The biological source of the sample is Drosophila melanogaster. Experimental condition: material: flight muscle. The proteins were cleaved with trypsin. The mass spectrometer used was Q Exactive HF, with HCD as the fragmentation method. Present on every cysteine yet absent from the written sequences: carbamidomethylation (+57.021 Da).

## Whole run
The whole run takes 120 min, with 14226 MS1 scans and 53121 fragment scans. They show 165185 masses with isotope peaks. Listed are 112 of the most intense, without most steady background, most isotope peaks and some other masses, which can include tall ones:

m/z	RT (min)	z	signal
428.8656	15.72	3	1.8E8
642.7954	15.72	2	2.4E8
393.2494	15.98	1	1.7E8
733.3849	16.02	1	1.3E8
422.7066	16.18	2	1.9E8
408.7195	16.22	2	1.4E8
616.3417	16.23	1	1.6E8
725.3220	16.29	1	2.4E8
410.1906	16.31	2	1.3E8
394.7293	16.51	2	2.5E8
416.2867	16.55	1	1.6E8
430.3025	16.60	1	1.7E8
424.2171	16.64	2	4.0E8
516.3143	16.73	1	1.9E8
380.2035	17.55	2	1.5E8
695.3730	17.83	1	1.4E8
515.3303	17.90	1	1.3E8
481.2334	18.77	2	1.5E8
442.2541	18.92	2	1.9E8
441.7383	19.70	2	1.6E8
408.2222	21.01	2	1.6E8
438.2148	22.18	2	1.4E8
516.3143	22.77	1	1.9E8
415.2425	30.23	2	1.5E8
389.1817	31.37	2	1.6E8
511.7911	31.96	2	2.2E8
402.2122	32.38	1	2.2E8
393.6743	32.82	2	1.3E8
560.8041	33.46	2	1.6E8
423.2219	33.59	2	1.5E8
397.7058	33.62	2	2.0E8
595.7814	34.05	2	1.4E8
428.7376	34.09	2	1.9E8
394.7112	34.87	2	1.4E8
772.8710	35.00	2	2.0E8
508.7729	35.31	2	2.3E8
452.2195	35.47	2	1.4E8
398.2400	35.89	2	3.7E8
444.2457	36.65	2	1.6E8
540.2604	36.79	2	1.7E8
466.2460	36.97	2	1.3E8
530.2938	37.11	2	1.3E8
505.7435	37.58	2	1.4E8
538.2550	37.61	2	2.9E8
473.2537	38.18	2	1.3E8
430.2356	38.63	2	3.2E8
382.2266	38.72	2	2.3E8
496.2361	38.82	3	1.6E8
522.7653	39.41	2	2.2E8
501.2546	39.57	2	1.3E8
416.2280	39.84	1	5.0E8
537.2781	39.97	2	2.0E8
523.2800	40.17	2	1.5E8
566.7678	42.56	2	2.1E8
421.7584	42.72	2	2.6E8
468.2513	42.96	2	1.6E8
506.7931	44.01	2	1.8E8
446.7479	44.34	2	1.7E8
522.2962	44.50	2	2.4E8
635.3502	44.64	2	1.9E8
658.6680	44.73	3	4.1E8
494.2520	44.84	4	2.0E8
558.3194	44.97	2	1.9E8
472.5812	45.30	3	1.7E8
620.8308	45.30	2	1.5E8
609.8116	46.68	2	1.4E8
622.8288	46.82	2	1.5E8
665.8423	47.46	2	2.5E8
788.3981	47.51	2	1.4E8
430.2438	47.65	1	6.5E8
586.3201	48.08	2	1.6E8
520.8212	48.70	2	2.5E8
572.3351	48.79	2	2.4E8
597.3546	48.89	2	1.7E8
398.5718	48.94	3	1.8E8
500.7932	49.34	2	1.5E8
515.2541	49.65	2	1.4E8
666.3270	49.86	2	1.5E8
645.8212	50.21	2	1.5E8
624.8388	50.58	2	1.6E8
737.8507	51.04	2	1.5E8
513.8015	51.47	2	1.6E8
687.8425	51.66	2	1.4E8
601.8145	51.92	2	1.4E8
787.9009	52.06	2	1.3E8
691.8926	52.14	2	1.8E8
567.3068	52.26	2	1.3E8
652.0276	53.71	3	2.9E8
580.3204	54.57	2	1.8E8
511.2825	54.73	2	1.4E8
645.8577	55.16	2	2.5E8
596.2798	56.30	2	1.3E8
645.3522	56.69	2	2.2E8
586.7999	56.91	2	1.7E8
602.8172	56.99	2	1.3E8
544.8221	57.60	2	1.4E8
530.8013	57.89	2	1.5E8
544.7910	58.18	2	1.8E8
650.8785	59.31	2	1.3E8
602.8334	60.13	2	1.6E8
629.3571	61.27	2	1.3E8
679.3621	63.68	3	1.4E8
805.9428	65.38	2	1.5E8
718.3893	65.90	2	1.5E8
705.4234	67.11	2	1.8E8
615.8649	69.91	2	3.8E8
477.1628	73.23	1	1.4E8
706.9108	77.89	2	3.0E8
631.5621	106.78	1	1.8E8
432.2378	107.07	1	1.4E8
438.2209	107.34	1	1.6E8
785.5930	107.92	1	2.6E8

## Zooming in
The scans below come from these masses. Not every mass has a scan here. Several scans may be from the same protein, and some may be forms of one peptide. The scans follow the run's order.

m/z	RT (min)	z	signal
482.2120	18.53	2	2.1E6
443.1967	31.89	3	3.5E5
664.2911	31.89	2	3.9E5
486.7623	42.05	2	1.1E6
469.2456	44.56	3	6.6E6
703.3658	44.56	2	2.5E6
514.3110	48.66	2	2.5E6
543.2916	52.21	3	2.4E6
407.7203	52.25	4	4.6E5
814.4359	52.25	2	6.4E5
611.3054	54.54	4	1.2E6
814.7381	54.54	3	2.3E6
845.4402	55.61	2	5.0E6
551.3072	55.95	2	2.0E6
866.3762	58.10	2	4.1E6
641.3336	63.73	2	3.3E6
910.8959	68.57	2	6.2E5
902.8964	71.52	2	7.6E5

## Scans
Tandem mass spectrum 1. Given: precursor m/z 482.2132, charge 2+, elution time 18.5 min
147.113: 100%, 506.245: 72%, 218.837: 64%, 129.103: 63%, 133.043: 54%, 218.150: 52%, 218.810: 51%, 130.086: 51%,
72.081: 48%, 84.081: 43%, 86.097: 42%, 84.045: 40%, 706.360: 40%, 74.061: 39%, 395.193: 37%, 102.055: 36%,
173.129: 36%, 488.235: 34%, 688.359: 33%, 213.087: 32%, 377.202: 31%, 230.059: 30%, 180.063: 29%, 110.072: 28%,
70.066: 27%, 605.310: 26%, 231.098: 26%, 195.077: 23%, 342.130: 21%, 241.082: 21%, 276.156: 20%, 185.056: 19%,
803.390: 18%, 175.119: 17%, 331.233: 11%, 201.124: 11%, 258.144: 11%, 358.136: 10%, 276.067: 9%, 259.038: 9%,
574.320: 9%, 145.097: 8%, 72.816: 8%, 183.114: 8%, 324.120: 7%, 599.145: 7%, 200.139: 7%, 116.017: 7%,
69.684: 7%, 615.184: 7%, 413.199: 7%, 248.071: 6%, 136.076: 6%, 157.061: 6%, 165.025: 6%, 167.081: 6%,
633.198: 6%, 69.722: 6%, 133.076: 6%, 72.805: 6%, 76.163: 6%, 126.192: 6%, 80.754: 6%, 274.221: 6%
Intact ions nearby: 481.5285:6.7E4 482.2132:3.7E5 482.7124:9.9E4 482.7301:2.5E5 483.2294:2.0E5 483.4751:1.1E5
Candidate: CDNNELAK
Conf.: 99%
Protein: Rhythmically expressed gene 2 protein (Reg-2, Q94915)
Annotation: 147.113 -> y1 | 218.150 -> y2 | 331.233 -> y3 | 574.320 -> y5 | 688.359 -> y6 | 803.390 -> y7 | 276.067 -> b2 | 633.198 -> b5 | 129.103 -> y1-H2O | 130.086 -> y1-NH3 | 200.139 -> y2-H2O | 201.124 -> y2-NH3 | 615.184 -> b5-H2O | 133.043 -> a1 | 248.071 -> a2 | 358.136 -> int. NNE | 84.045 -> Imm-E-H2O | 84.081 -> Imm-K-NH3 | 86.097 -> Imm-L/I | 102.055 -> Imm-E

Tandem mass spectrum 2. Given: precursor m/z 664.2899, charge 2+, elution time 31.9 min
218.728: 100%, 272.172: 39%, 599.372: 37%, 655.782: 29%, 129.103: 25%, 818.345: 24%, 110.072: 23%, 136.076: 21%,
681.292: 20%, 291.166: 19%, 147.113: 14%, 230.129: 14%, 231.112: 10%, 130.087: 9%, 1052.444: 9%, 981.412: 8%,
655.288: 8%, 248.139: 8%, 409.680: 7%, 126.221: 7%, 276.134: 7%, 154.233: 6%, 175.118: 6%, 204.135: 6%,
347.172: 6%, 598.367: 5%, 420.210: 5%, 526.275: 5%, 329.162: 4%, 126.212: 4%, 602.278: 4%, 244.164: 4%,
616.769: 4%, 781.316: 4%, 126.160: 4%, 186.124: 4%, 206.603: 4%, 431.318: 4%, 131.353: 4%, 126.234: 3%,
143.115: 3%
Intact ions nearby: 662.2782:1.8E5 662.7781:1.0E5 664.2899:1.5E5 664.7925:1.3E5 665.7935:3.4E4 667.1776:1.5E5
Candidate: QFAYHCTESGK
Conf.: 99%
Protein: LD41958p (Wdfy2, Q9VKW1)
Annotation: 147.113 -> y1 | 204.135 -> y2 | 291.166 -> y3 | 420.210 -> y4 | 681.292 -> y6 | 818.345 -> y7 | 409.680 -> y7++ | 981.412 -> y8 | 1052.444 -> y9 | 276.134 -> b2 | 347.172 -> b3 | 129.103 -> y1-H2O | 130.087 -> y1-NH3 | 186.124 -> y2-H2O | 329.162 -> b3-H2O | 248.139 -> a2 | 655.288 -> parent-H2O++ | 655.782 -> parent-NH3++ | 110.072 -> Imm-H | 136.076 -> Imm-Y

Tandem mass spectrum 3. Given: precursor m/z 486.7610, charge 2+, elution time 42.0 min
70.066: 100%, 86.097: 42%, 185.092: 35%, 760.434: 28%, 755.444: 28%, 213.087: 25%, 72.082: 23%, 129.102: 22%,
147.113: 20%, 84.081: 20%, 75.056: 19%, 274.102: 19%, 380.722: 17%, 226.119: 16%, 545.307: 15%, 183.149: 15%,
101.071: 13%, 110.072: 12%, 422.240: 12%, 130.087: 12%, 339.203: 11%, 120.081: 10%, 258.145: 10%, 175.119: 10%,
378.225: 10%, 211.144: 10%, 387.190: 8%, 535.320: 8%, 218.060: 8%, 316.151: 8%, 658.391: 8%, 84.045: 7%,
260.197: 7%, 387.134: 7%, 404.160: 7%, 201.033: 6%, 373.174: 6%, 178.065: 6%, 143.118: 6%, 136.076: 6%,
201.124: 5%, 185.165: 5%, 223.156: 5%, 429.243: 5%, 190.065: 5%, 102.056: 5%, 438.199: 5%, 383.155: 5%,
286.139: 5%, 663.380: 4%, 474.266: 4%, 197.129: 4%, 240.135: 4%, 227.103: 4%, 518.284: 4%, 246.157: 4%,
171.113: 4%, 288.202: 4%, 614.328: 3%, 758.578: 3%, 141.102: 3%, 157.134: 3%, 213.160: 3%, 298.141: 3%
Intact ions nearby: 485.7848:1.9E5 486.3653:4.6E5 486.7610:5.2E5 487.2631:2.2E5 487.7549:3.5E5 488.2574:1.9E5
Candidate: PDPQIFQK
Conf.: 98%
Protein: Rhythmically expressed gene 2 protein (Reg-2, Q94915)
Annotation: 147.113 -> y1 | 422.240 -> y3 | 535.320 -> y4 | 663.380 -> y5 | 760.434 -> y6 | 380.722 -> y6++ | 213.087 -> b2 | 438.199 -> b4 | 129.102 -> y1-H2O | 130.087 -> y1-NH3 | 258.145 -> y2-NH3 | 185.092 -> a2 | 226.119 -> int. PQ | 339.203 -> int. PQI | 614.328 -> int. PQIFQ | 70.066 -> Imm-P | 84.045 -> Imm-Q-NH3 | 84.081 -> Imm-K-NH3 | 86.097 -> Imm-L/I | 101.071 -> Imm-Q | 120.081 -> Imm-F

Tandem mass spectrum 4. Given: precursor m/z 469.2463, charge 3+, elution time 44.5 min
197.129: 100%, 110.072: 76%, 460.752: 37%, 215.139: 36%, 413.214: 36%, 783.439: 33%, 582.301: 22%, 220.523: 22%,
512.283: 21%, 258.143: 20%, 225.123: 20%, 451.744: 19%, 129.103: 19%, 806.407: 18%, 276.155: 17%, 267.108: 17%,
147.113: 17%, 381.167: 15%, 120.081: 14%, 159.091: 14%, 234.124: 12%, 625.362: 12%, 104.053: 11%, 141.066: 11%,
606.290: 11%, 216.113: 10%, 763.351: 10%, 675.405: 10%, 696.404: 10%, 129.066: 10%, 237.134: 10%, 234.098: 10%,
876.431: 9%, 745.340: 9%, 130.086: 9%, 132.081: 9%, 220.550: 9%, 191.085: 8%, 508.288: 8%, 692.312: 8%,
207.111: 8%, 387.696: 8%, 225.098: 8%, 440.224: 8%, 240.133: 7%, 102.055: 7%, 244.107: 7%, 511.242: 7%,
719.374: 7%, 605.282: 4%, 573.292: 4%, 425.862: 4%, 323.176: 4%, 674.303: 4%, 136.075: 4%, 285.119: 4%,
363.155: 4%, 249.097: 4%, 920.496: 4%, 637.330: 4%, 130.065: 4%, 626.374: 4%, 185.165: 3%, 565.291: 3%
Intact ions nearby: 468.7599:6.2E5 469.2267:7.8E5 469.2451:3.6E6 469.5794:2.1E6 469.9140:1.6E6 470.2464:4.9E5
Candidate: ELGWHSALVHEK
Conf.: 99%
Protein: Rhythmically expressed gene 2 protein (Reg-2, Q94915)
Annotation: 147.113 -> y1 | 276.155 -> y2 | 413.214 -> y3 | 207.111 -> y3++ | 512.283 -> y4 | 625.362 -> y5 | 696.404 -> y6 | 783.439 -> y7 | 920.496 -> y8 | 460.752 -> y8++ | 582.301 -> y10++ | 129.103 -> y1-H2O | 130.086 -> y1-NH3 | 258.143 -> y2-H2O | 451.744 -> y8-H2O++ | 573.292 -> y10-H2O++ | 225.123 -> b2-H2O | 605.282 -> b5-H2O | 692.312 -> b6-H2O | 763.351 -> b7-H2O | 876.431 -> b8-H2O | 102.055 -> a1 | 215.139 -> a2 | 216.113 -> int. GW-CO | 225.098 -> int. HS | 237.134 -> int. VH | 244.107 -> int. GW | 249.097 -> int. HE-H2O | 267.108 -> int. HE | 381.167 -> int. GWH | 110.072 -> Imm-H | 159.091 -> Imm-W

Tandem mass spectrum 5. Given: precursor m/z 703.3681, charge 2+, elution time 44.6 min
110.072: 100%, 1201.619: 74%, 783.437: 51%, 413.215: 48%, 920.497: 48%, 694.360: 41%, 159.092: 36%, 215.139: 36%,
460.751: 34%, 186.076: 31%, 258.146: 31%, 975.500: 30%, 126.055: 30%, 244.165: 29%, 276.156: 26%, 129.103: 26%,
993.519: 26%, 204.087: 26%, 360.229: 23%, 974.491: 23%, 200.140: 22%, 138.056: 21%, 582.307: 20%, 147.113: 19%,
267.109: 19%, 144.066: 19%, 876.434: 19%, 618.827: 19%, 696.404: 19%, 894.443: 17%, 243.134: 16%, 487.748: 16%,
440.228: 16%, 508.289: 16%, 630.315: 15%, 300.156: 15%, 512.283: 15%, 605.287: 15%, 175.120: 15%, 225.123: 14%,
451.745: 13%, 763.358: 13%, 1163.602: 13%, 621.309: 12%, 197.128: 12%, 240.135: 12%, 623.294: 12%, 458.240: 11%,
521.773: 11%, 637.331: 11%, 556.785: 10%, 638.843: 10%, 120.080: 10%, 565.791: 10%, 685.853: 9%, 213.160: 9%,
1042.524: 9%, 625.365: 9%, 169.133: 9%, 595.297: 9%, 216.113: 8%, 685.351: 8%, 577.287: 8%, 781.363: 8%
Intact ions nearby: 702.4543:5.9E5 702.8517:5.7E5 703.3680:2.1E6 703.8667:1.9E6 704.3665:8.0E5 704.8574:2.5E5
The same neutral mass as scan 4, in a different charge state and at about the same time. Shared peaks include that scan's y3, y4, y5, y6, y7, y8, y8++ and y10++.
Candidate: ELGWHSALVHEK
Conf.: 99%
Protein: Rhythmically expressed gene 2 protein (Reg-2, Q94915)
Annotation: 147.113 -> y1 | 276.156 -> y2 | 413.215 -> y3 | 512.283 -> y4 | 625.365 -> y5 | 696.404 -> y6 | 783.437 -> y7 | 920.497 -> y8 | 460.751 -> y8++ | 1163.602 -> y10 | 582.307 -> y10++ | 638.843 -> y11++ | 243.134 -> b2 | 300.156 -> b3 | 623.294 -> b5 | 781.363 -> b7 | 894.443 -> b8 | 993.519 -> b9 | 565.791 -> b10++ | 630.315 -> b11++ | 129.103 -> y1-H2O | 258.146 -> y2-H2O | 451.745 -> y8-H2O++ | 225.123 -> b2-H2O | 605.287 -> b5-H2O | 763.358 -> b7-H2O | 876.434 -> b8-H2O | 975.500 -> b9-H2O | 556.785 -> b10-H2O++ | 621.309 -> b11-H2O++ | 215.139 -> a2 | 595.297 -> a5 | 694.360 -> parent-H2O++ | 213.160 -> int. LV | 267.109 -> int. HE | 110.072 -> Imm-H | 159.092 -> Imm-W

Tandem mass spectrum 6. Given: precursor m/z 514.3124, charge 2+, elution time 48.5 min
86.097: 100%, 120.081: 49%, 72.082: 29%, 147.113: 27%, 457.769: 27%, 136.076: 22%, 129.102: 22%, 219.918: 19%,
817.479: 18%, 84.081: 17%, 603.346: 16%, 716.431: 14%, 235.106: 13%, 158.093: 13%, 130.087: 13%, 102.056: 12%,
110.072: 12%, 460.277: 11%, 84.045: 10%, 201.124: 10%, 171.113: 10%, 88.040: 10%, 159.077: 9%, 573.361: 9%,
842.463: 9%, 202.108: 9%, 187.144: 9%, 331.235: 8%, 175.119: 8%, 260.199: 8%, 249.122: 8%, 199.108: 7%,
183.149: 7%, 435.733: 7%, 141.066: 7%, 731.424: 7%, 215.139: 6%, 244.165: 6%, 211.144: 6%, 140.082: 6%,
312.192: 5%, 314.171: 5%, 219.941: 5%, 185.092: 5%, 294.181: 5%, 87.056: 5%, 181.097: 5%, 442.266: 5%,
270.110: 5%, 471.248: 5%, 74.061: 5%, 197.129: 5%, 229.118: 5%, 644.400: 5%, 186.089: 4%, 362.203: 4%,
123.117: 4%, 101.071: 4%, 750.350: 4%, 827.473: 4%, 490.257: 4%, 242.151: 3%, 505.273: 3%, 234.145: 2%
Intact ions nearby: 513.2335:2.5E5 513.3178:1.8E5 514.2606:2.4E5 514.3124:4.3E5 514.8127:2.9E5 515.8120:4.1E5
Candidate: LPTLLQNTK
Conf.: 99%
Protein: Rhythmically expressed gene 2 protein (Reg-2, Q94915)
Annotation: 147.113 -> y1 | 362.203 -> y3 | 490.257 -> y4 | 603.346 -> y5 | 716.431 -> y6 | 817.479 -> y7 | 457.769 -> y8++ | 211.144 -> b2 | 312.192 -> b3 | 129.102 -> y1-H2O | 130.087 -> y1-NH3 | 294.181 -> b3-H2O | 183.149 -> a2 | 74.061 -> Imm-T | 84.045 -> Imm-Q-NH3 | 84.081 -> Imm-K-NH3 | 86.097 -> Imm-L/I | 87.056 -> Imm-N | 101.071 -> Imm-Q

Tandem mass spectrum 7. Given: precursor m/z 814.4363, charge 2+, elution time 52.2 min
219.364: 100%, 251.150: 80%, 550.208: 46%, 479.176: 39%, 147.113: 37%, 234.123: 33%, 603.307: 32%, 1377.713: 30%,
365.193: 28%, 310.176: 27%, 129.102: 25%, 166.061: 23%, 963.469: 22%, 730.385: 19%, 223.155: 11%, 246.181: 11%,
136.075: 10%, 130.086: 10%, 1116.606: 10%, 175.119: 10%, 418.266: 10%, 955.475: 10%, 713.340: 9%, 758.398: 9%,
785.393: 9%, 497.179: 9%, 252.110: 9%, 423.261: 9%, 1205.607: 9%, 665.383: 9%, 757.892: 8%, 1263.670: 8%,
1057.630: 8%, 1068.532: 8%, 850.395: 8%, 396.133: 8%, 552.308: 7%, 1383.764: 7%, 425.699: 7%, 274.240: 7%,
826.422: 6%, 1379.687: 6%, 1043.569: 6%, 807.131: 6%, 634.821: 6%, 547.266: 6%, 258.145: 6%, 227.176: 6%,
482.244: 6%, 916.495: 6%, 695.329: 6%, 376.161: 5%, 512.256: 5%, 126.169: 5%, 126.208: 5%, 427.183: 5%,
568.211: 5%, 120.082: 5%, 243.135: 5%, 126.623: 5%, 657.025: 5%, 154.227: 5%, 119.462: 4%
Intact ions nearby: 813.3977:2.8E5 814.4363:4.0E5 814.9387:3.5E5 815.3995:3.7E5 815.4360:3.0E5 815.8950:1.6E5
Candidate: LHNFSNHLIELYK
Conf.: 99%
Protein: Rhythmically expressed gene 2 protein (Reg-2, Q94915)
Annotation: 147.113 -> y1 | 310.176 -> y2 | 423.261 -> y3 | 552.308 -> y4 | 665.383 -> y5 | 1116.606 -> y9 | 1263.670 -> y10 | 1377.713 -> y11 | 757.892 -> y12++ | 251.150 -> b2 | 365.193 -> b3 | 512.256 -> b4 | 713.340 -> b6 | 850.395 -> b7 | 425.699 -> b7++ | 963.469 -> b8 | 482.244 -> b8++ | 1205.607 -> b10 | 603.307 -> b10++ | 129.102 -> y1-H2O | 130.086 -> y1-NH3 | 695.329 -> b6-H2O | 223.155 -> a2 | 227.176 -> int. LI | 243.135 -> int. IE | 252.110 -> int. HN | 120.082 -> Imm-F | 136.075 -> Imm-Y | 758.398 -> y12++ isotope

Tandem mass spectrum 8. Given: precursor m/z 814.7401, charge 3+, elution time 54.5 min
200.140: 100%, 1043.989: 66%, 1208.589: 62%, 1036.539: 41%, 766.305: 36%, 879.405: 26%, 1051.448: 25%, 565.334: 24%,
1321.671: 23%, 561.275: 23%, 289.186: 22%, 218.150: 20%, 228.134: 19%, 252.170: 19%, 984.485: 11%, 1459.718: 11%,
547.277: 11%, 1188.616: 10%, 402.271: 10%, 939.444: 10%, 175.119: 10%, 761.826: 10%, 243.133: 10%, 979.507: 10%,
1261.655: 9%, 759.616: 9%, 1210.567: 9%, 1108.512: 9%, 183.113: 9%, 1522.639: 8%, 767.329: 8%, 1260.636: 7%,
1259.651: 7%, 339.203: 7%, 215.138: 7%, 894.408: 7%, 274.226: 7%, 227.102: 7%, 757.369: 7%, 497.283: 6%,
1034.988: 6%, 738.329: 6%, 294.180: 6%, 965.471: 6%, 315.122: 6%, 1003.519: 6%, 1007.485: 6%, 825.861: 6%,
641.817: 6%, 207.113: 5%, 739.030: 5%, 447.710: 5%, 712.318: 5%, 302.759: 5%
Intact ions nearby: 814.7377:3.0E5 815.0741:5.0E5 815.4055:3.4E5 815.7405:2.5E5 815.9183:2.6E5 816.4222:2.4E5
Candidate: NLKPEECLHIGDGPTTDYLAAK
Conf.: 99%
Protein: Rhythmically expressed gene 2 protein (Reg-2, Q94915)
Annotation: 218.150 -> y2 | 289.186 -> y3 | 402.271 -> y4 | 565.334 -> y5 | 979.507 -> y9 | 1036.539 -> y10 | 1208.589 -> y12 | 1321.671 -> y13 | 1043.989 -> y19++ | 739.030 -> y20+++ | 228.134 -> b2 | 984.485 -> b8 | 561.275 -> b9++ | 939.444 -> b17++ | 1034.988 -> y19-H2O++ | 339.203 -> b3-NH3 | 200.140 -> a2 | 227.102 -> int. PE

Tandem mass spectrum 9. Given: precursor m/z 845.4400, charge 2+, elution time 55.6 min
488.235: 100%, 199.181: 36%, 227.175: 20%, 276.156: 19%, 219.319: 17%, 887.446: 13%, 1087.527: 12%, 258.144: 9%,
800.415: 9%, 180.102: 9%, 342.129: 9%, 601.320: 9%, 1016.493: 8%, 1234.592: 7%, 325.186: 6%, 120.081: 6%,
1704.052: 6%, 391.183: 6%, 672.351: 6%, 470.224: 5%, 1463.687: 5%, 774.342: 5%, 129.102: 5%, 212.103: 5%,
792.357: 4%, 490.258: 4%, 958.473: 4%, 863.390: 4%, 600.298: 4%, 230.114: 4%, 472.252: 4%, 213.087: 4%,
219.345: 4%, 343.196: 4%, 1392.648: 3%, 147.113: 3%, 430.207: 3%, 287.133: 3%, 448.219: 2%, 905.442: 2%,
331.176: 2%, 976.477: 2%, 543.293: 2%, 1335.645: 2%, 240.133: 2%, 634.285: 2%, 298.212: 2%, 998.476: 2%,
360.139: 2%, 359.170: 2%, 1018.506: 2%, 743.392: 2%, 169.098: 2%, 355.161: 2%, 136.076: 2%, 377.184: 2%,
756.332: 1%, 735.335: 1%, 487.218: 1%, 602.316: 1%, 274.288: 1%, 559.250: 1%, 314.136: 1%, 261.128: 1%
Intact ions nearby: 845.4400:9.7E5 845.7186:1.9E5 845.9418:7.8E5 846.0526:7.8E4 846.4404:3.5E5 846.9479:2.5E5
Candidate: LIAGTFAESGAAIPDEK
Conf.: 99%
Protein: Rhythmically expressed gene 2 protein (Reg-2, Q94915)
Annotation: 147.113 -> y1 | 276.156 -> y2 | 391.183 -> y3 | 488.235 -> y4 | 601.320 -> y5 | 672.351 -> y6 | 743.392 -> y7 | 800.415 -> y8 | 887.446 -> y9 | 1016.493 -> y10 | 1087.527 -> y11 | 1234.592 -> y12 | 1335.645 -> y13 | 1463.687 -> y15 | 227.175 -> b2 | 298.212 -> b3 | 129.102 -> y1-H2O | 258.144 -> y2-H2O | 470.224 -> y4-H2O | 998.476 -> y10-H2O | 199.181 -> a2 | 212.103 -> int. AGT-H2O | 213.087 -> int. PD | 230.114 -> int. AGT | 287.133 -> int. SGAA | 342.129 -> int. PDE | 343.196 -> int. IAGT | 377.184 -> int. AGTF | 120.081 -> Imm-F

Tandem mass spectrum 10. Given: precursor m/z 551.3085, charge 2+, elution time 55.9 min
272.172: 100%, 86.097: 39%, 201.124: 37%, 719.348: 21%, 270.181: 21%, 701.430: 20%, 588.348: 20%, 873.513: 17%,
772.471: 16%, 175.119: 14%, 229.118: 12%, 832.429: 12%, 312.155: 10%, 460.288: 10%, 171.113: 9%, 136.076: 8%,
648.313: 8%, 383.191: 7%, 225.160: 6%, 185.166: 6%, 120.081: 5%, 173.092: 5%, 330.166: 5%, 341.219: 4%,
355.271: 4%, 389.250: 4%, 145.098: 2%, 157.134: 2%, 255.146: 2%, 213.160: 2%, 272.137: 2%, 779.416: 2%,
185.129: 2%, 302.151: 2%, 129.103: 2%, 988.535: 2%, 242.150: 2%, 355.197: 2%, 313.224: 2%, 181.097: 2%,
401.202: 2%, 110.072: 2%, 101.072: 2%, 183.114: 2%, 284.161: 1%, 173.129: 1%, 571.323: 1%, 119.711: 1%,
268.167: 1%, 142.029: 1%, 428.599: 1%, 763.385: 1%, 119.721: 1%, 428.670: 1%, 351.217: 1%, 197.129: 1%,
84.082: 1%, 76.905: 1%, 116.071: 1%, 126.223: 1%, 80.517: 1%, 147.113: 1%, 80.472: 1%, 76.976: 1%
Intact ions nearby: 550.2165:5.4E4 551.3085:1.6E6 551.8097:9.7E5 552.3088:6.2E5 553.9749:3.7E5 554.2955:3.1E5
Candidate: LGVIANFDPR
Conf.: 99%
Protein: Rhythmically expressed gene 2 protein (Reg-2, Q94915)
Annotation: 175.119 -> y1 | 272.172 -> y2 | 648.313 -> y5 | 719.348 -> y6 | 832.429 -> y7 | 171.113 -> b2 | 270.181 -> b3 | 255.146 -> y2-NH3 | 157.134 -> int. IA-CO | 185.129 -> int. IA | 185.166 -> int. VI-CO | 213.160 -> int. VI | 341.219 -> int. GVIA | 86.097 -> Imm-L/I | 120.081 -> Imm-F
Another precursor seems to contribute: DLTALQATIR (2+, m/z 551.32): 229.118 -> b2 | 330.166 -> b3 | 389.250 -> y3 | 401.202 -> b4 | 460.288 -> y4 | 588.348 -> y5 | 701.430 -> y6 | 772.471 -> y7 | 873.513 -> y8

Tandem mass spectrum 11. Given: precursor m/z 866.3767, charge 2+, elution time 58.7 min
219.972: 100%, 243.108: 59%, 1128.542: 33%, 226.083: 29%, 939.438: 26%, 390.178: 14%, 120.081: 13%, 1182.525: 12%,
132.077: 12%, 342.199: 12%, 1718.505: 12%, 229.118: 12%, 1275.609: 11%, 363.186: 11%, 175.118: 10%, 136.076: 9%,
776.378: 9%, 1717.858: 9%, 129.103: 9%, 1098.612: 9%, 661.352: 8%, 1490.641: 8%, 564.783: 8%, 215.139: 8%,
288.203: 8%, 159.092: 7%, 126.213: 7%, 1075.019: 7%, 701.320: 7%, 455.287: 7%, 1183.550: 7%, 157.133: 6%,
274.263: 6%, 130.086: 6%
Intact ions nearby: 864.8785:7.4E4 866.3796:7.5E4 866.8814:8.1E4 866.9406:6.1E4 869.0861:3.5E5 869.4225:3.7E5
Candidate: NQFCGWYDANLSEK
Conf.: 99%
Protein: Phosphoglycerate mutase (Pglym78, A5XD83)
Annotation: 363.186 -> y3 | 661.352 -> y6 | 776.378 -> y7 | 939.438 -> y8 | 1182.525 -> y10 | 243.108 -> b2 | 390.178 -> b3 | 129.103 -> y1-H2O | 130.086 -> y1-NH3 | 226.083 -> b2-NH3 | 120.081 -> Imm-F | 136.076 -> Imm-Y | 159.092 -> Imm-W

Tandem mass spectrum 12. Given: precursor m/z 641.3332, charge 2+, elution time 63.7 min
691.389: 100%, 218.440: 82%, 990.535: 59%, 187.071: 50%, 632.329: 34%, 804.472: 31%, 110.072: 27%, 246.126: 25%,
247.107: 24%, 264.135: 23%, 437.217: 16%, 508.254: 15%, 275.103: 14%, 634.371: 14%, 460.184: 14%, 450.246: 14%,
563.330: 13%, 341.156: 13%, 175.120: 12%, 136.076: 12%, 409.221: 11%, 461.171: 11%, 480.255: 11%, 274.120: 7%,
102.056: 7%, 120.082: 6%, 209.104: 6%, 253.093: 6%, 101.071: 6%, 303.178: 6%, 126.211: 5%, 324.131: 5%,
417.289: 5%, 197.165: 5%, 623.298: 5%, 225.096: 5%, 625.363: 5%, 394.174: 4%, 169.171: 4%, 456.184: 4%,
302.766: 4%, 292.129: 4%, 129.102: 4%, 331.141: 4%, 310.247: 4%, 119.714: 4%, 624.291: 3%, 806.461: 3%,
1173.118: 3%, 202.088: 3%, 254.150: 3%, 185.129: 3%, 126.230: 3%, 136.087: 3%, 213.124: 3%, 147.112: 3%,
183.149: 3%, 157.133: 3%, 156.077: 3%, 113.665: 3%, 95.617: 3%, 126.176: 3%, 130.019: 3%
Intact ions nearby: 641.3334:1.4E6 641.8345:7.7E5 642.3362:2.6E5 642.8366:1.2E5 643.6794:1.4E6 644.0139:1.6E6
Candidate: QYGEIGALFGAR
Conf.: 99%
Protein: Rhythmically expressed gene 2 protein (Reg-2, Q94915)
Annotation: 175.120 -> y1 | 303.178 -> y3 | 450.246 -> y4 | 563.330 -> y5 | 634.371 -> y6 | 691.389 -> y7 | 804.472 -> y8 | 990.535 -> y10 | 292.129 -> b2 | 274.120 -> b2-H2O | 275.103 -> b2-NH3 | 331.141 -> b3-H2O | 460.184 -> b4-H2O | 461.171 -> b4-NH3 | 101.071 -> a1 | 264.135 -> a2 | 632.329 -> parent-H2O++ | 157.133 -> int. AL-CO | 185.129 -> int. AL | 187.071 -> int. GE | 102.056 -> Imm-E | 120.082 -> Imm-F | 136.076 -> Imm-Y

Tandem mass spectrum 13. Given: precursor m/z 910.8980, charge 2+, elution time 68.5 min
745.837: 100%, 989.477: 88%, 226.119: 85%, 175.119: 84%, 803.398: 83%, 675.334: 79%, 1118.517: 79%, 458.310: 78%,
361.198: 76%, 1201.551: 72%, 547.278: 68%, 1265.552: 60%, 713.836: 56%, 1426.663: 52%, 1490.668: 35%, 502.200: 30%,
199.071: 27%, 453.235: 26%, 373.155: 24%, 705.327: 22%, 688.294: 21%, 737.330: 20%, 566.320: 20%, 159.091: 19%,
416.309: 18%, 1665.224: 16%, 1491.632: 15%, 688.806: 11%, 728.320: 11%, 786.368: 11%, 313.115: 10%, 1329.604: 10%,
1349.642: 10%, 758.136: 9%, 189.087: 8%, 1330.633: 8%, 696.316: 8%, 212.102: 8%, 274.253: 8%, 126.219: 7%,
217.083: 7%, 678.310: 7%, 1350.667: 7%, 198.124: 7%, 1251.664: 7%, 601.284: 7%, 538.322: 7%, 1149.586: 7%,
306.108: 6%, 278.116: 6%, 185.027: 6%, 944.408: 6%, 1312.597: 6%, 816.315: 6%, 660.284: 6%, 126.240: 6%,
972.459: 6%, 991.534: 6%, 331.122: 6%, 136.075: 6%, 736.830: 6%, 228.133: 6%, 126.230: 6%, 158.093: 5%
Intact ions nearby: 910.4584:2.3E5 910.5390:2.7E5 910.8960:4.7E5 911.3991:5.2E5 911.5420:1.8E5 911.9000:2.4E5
Candidate: DTNPQM(+15.99)EWQQWWR
Conf.: 99%
Protein: Rhythmically expressed gene 2 protein (Reg-2, Q94915)
Annotation: 175.119 -> y1 | 361.198 -> y2 | 547.278 -> y3 | 675.334 -> y4 | 803.398 -> y5 | 989.477 -> y6 | 1118.517 -> y7 | 1265.552 -> y8 | 1490.668 -> y10 | 745.837 -> y10++ | 217.083 -> b2 | 331.122 -> b3 | 158.093 -> y1-NH3 | 786.368 -> y5-NH3 | 972.459 -> y6-NH3 | 1201.551 -> y8-CH4SO | 1329.604 -> y9-CH4SO | 1426.663 -> y10-CH4SO | 713.836 -> y10-CH4SO++ | 736.830 -> y10-H2O++ | 737.330 -> y10-NH3++ | 199.071 -> b2-H2O | 313.115 -> b3-H2O | 189.087 -> a2 | 198.124 -> int. PQ-CO | 212.102 -> int. NP | 226.119 -> int. PQ | 373.155 -> int. PQM(+15.99) | 502.200 -> int. PQM(+15.99)E | 159.091 -> Imm-W

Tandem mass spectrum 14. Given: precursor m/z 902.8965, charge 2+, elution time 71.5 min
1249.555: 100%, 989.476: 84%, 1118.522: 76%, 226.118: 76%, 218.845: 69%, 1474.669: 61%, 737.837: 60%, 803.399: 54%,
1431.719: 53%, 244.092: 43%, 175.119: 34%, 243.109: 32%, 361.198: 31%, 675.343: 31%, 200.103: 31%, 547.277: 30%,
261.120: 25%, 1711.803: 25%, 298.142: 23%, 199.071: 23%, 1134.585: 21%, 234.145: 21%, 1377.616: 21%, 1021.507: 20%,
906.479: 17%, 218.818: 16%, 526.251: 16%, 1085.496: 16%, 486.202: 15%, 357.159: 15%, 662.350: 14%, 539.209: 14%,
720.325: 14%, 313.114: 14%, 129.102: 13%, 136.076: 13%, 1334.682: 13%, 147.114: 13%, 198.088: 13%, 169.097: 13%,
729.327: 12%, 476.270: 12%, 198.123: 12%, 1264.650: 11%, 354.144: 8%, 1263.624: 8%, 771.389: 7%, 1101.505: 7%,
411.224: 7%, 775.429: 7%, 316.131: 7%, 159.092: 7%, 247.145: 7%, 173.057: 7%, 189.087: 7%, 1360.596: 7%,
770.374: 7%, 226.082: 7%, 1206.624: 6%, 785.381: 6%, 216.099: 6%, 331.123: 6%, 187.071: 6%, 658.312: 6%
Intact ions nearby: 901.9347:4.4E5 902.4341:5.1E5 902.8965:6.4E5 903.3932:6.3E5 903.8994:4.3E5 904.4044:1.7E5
Against scan 13, this peptide measures about 16.00 Da lighter. The peaks in common include that scan's b3, y1, y2, y3, y4, y5, y6 and y7. Moved by the same mass, divided by the ion's charge: scan 13's y8 to 1249.555, y10 to 1474.669, y10++ to 737.837.
Candidate: DTNPQMEWQQWWR
Conf.: 99%
Protein: Rhythmically expressed gene 2 protein (Reg-2, Q94915)
Annotation: 175.119 -> y1 | 361.198 -> y2 | 547.277 -> y3 | 675.343 -> y4 | 803.399 -> y5 | 989.476 -> y6 | 1118.522 -> y7 | 1249.555 -> y8 | 1377.616 -> y9 | 1474.669 -> y10 | 737.837 -> y10++ | 331.123 -> b3 | 658.312 -> y4-NH3 | 1360.596 -> y9-NH3 | 729.327 -> y10-NH3++ | 199.071 -> b2-H2O | 313.114 -> b3-H2O | 539.209 -> b5-NH3 | 189.087 -> a2 | 198.088 -> int. TN-H2O | 198.123 -> int. PQ-CO | 216.099 -> int. TN | 226.118 -> int. PQ | 316.131 -> int. EW | 357.159 -> int. PQM | 486.202 -> int. PQME | 159.092 -> Imm-W
Another precursor seems to contribute: GDAQPAEIDMLWEISK (2+, m/z 901.94): 147.114 -> y1 | 173.057 -> b2 | 234.145 -> y2 | 244.092 -> b3 | 476.270 -> y4 | 662.350 -> y5 | 906.479 -> y7 | 1021.507 -> y8 | 1134.585 -> y9 | 1263.624 -> y10 | 1431.719 -> y12

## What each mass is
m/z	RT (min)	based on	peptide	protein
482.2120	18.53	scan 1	CDNNELAK	Reg-2
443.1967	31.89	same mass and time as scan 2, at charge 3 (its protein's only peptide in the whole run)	QFAYHCTESGK	Wdfy2 (rests on one peptide)
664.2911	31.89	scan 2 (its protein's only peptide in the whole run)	QFAYHCTESGK	Wdfy2 (rests on one peptide)
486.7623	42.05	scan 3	PDPQIFQK	Reg-2
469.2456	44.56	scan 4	ELGWHSALVHEK	Reg-2
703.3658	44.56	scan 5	ELGWHSALVHEK	Reg-2
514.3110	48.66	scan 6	LPTLLQNTK	Reg-2
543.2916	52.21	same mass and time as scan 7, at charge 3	LHNFSNHLIELYK	Reg-2
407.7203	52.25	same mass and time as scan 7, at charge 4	LHNFSNHLIELYK	Reg-2
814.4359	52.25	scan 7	LHNFSNHLIELYK	Reg-2
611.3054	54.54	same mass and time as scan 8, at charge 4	NLKPEECLHIGDGPTTDYLAAK	Reg-2
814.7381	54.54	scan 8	NLKPEECLHIGDGPTTDYLAAK	Reg-2
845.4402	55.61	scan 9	LIAGTFAESGAAIPDEK	Reg-2
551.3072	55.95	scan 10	LGVIANFDPR	Reg-2
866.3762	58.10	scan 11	NQFCGWYDANLSEK	Pglym78
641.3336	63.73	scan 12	QYGEIGALFGAR	Reg-2
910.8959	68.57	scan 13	DTNPQM(+15.99)EWQQWWR	Reg-2
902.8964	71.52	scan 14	DTNPQMEWQQWWR	Reg-2

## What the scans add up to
- Scans 1, 3, 4, 5, 6, 7, 8, 9, 10, 12, 13 and 14: 10 peptides of Rhythmically expressed gene 2 protein (Reg-2, Q94915). These scans cover residues 28-47, 66-78, 80-109, 138-156, 175-182 and 191-224 of its 260 residues.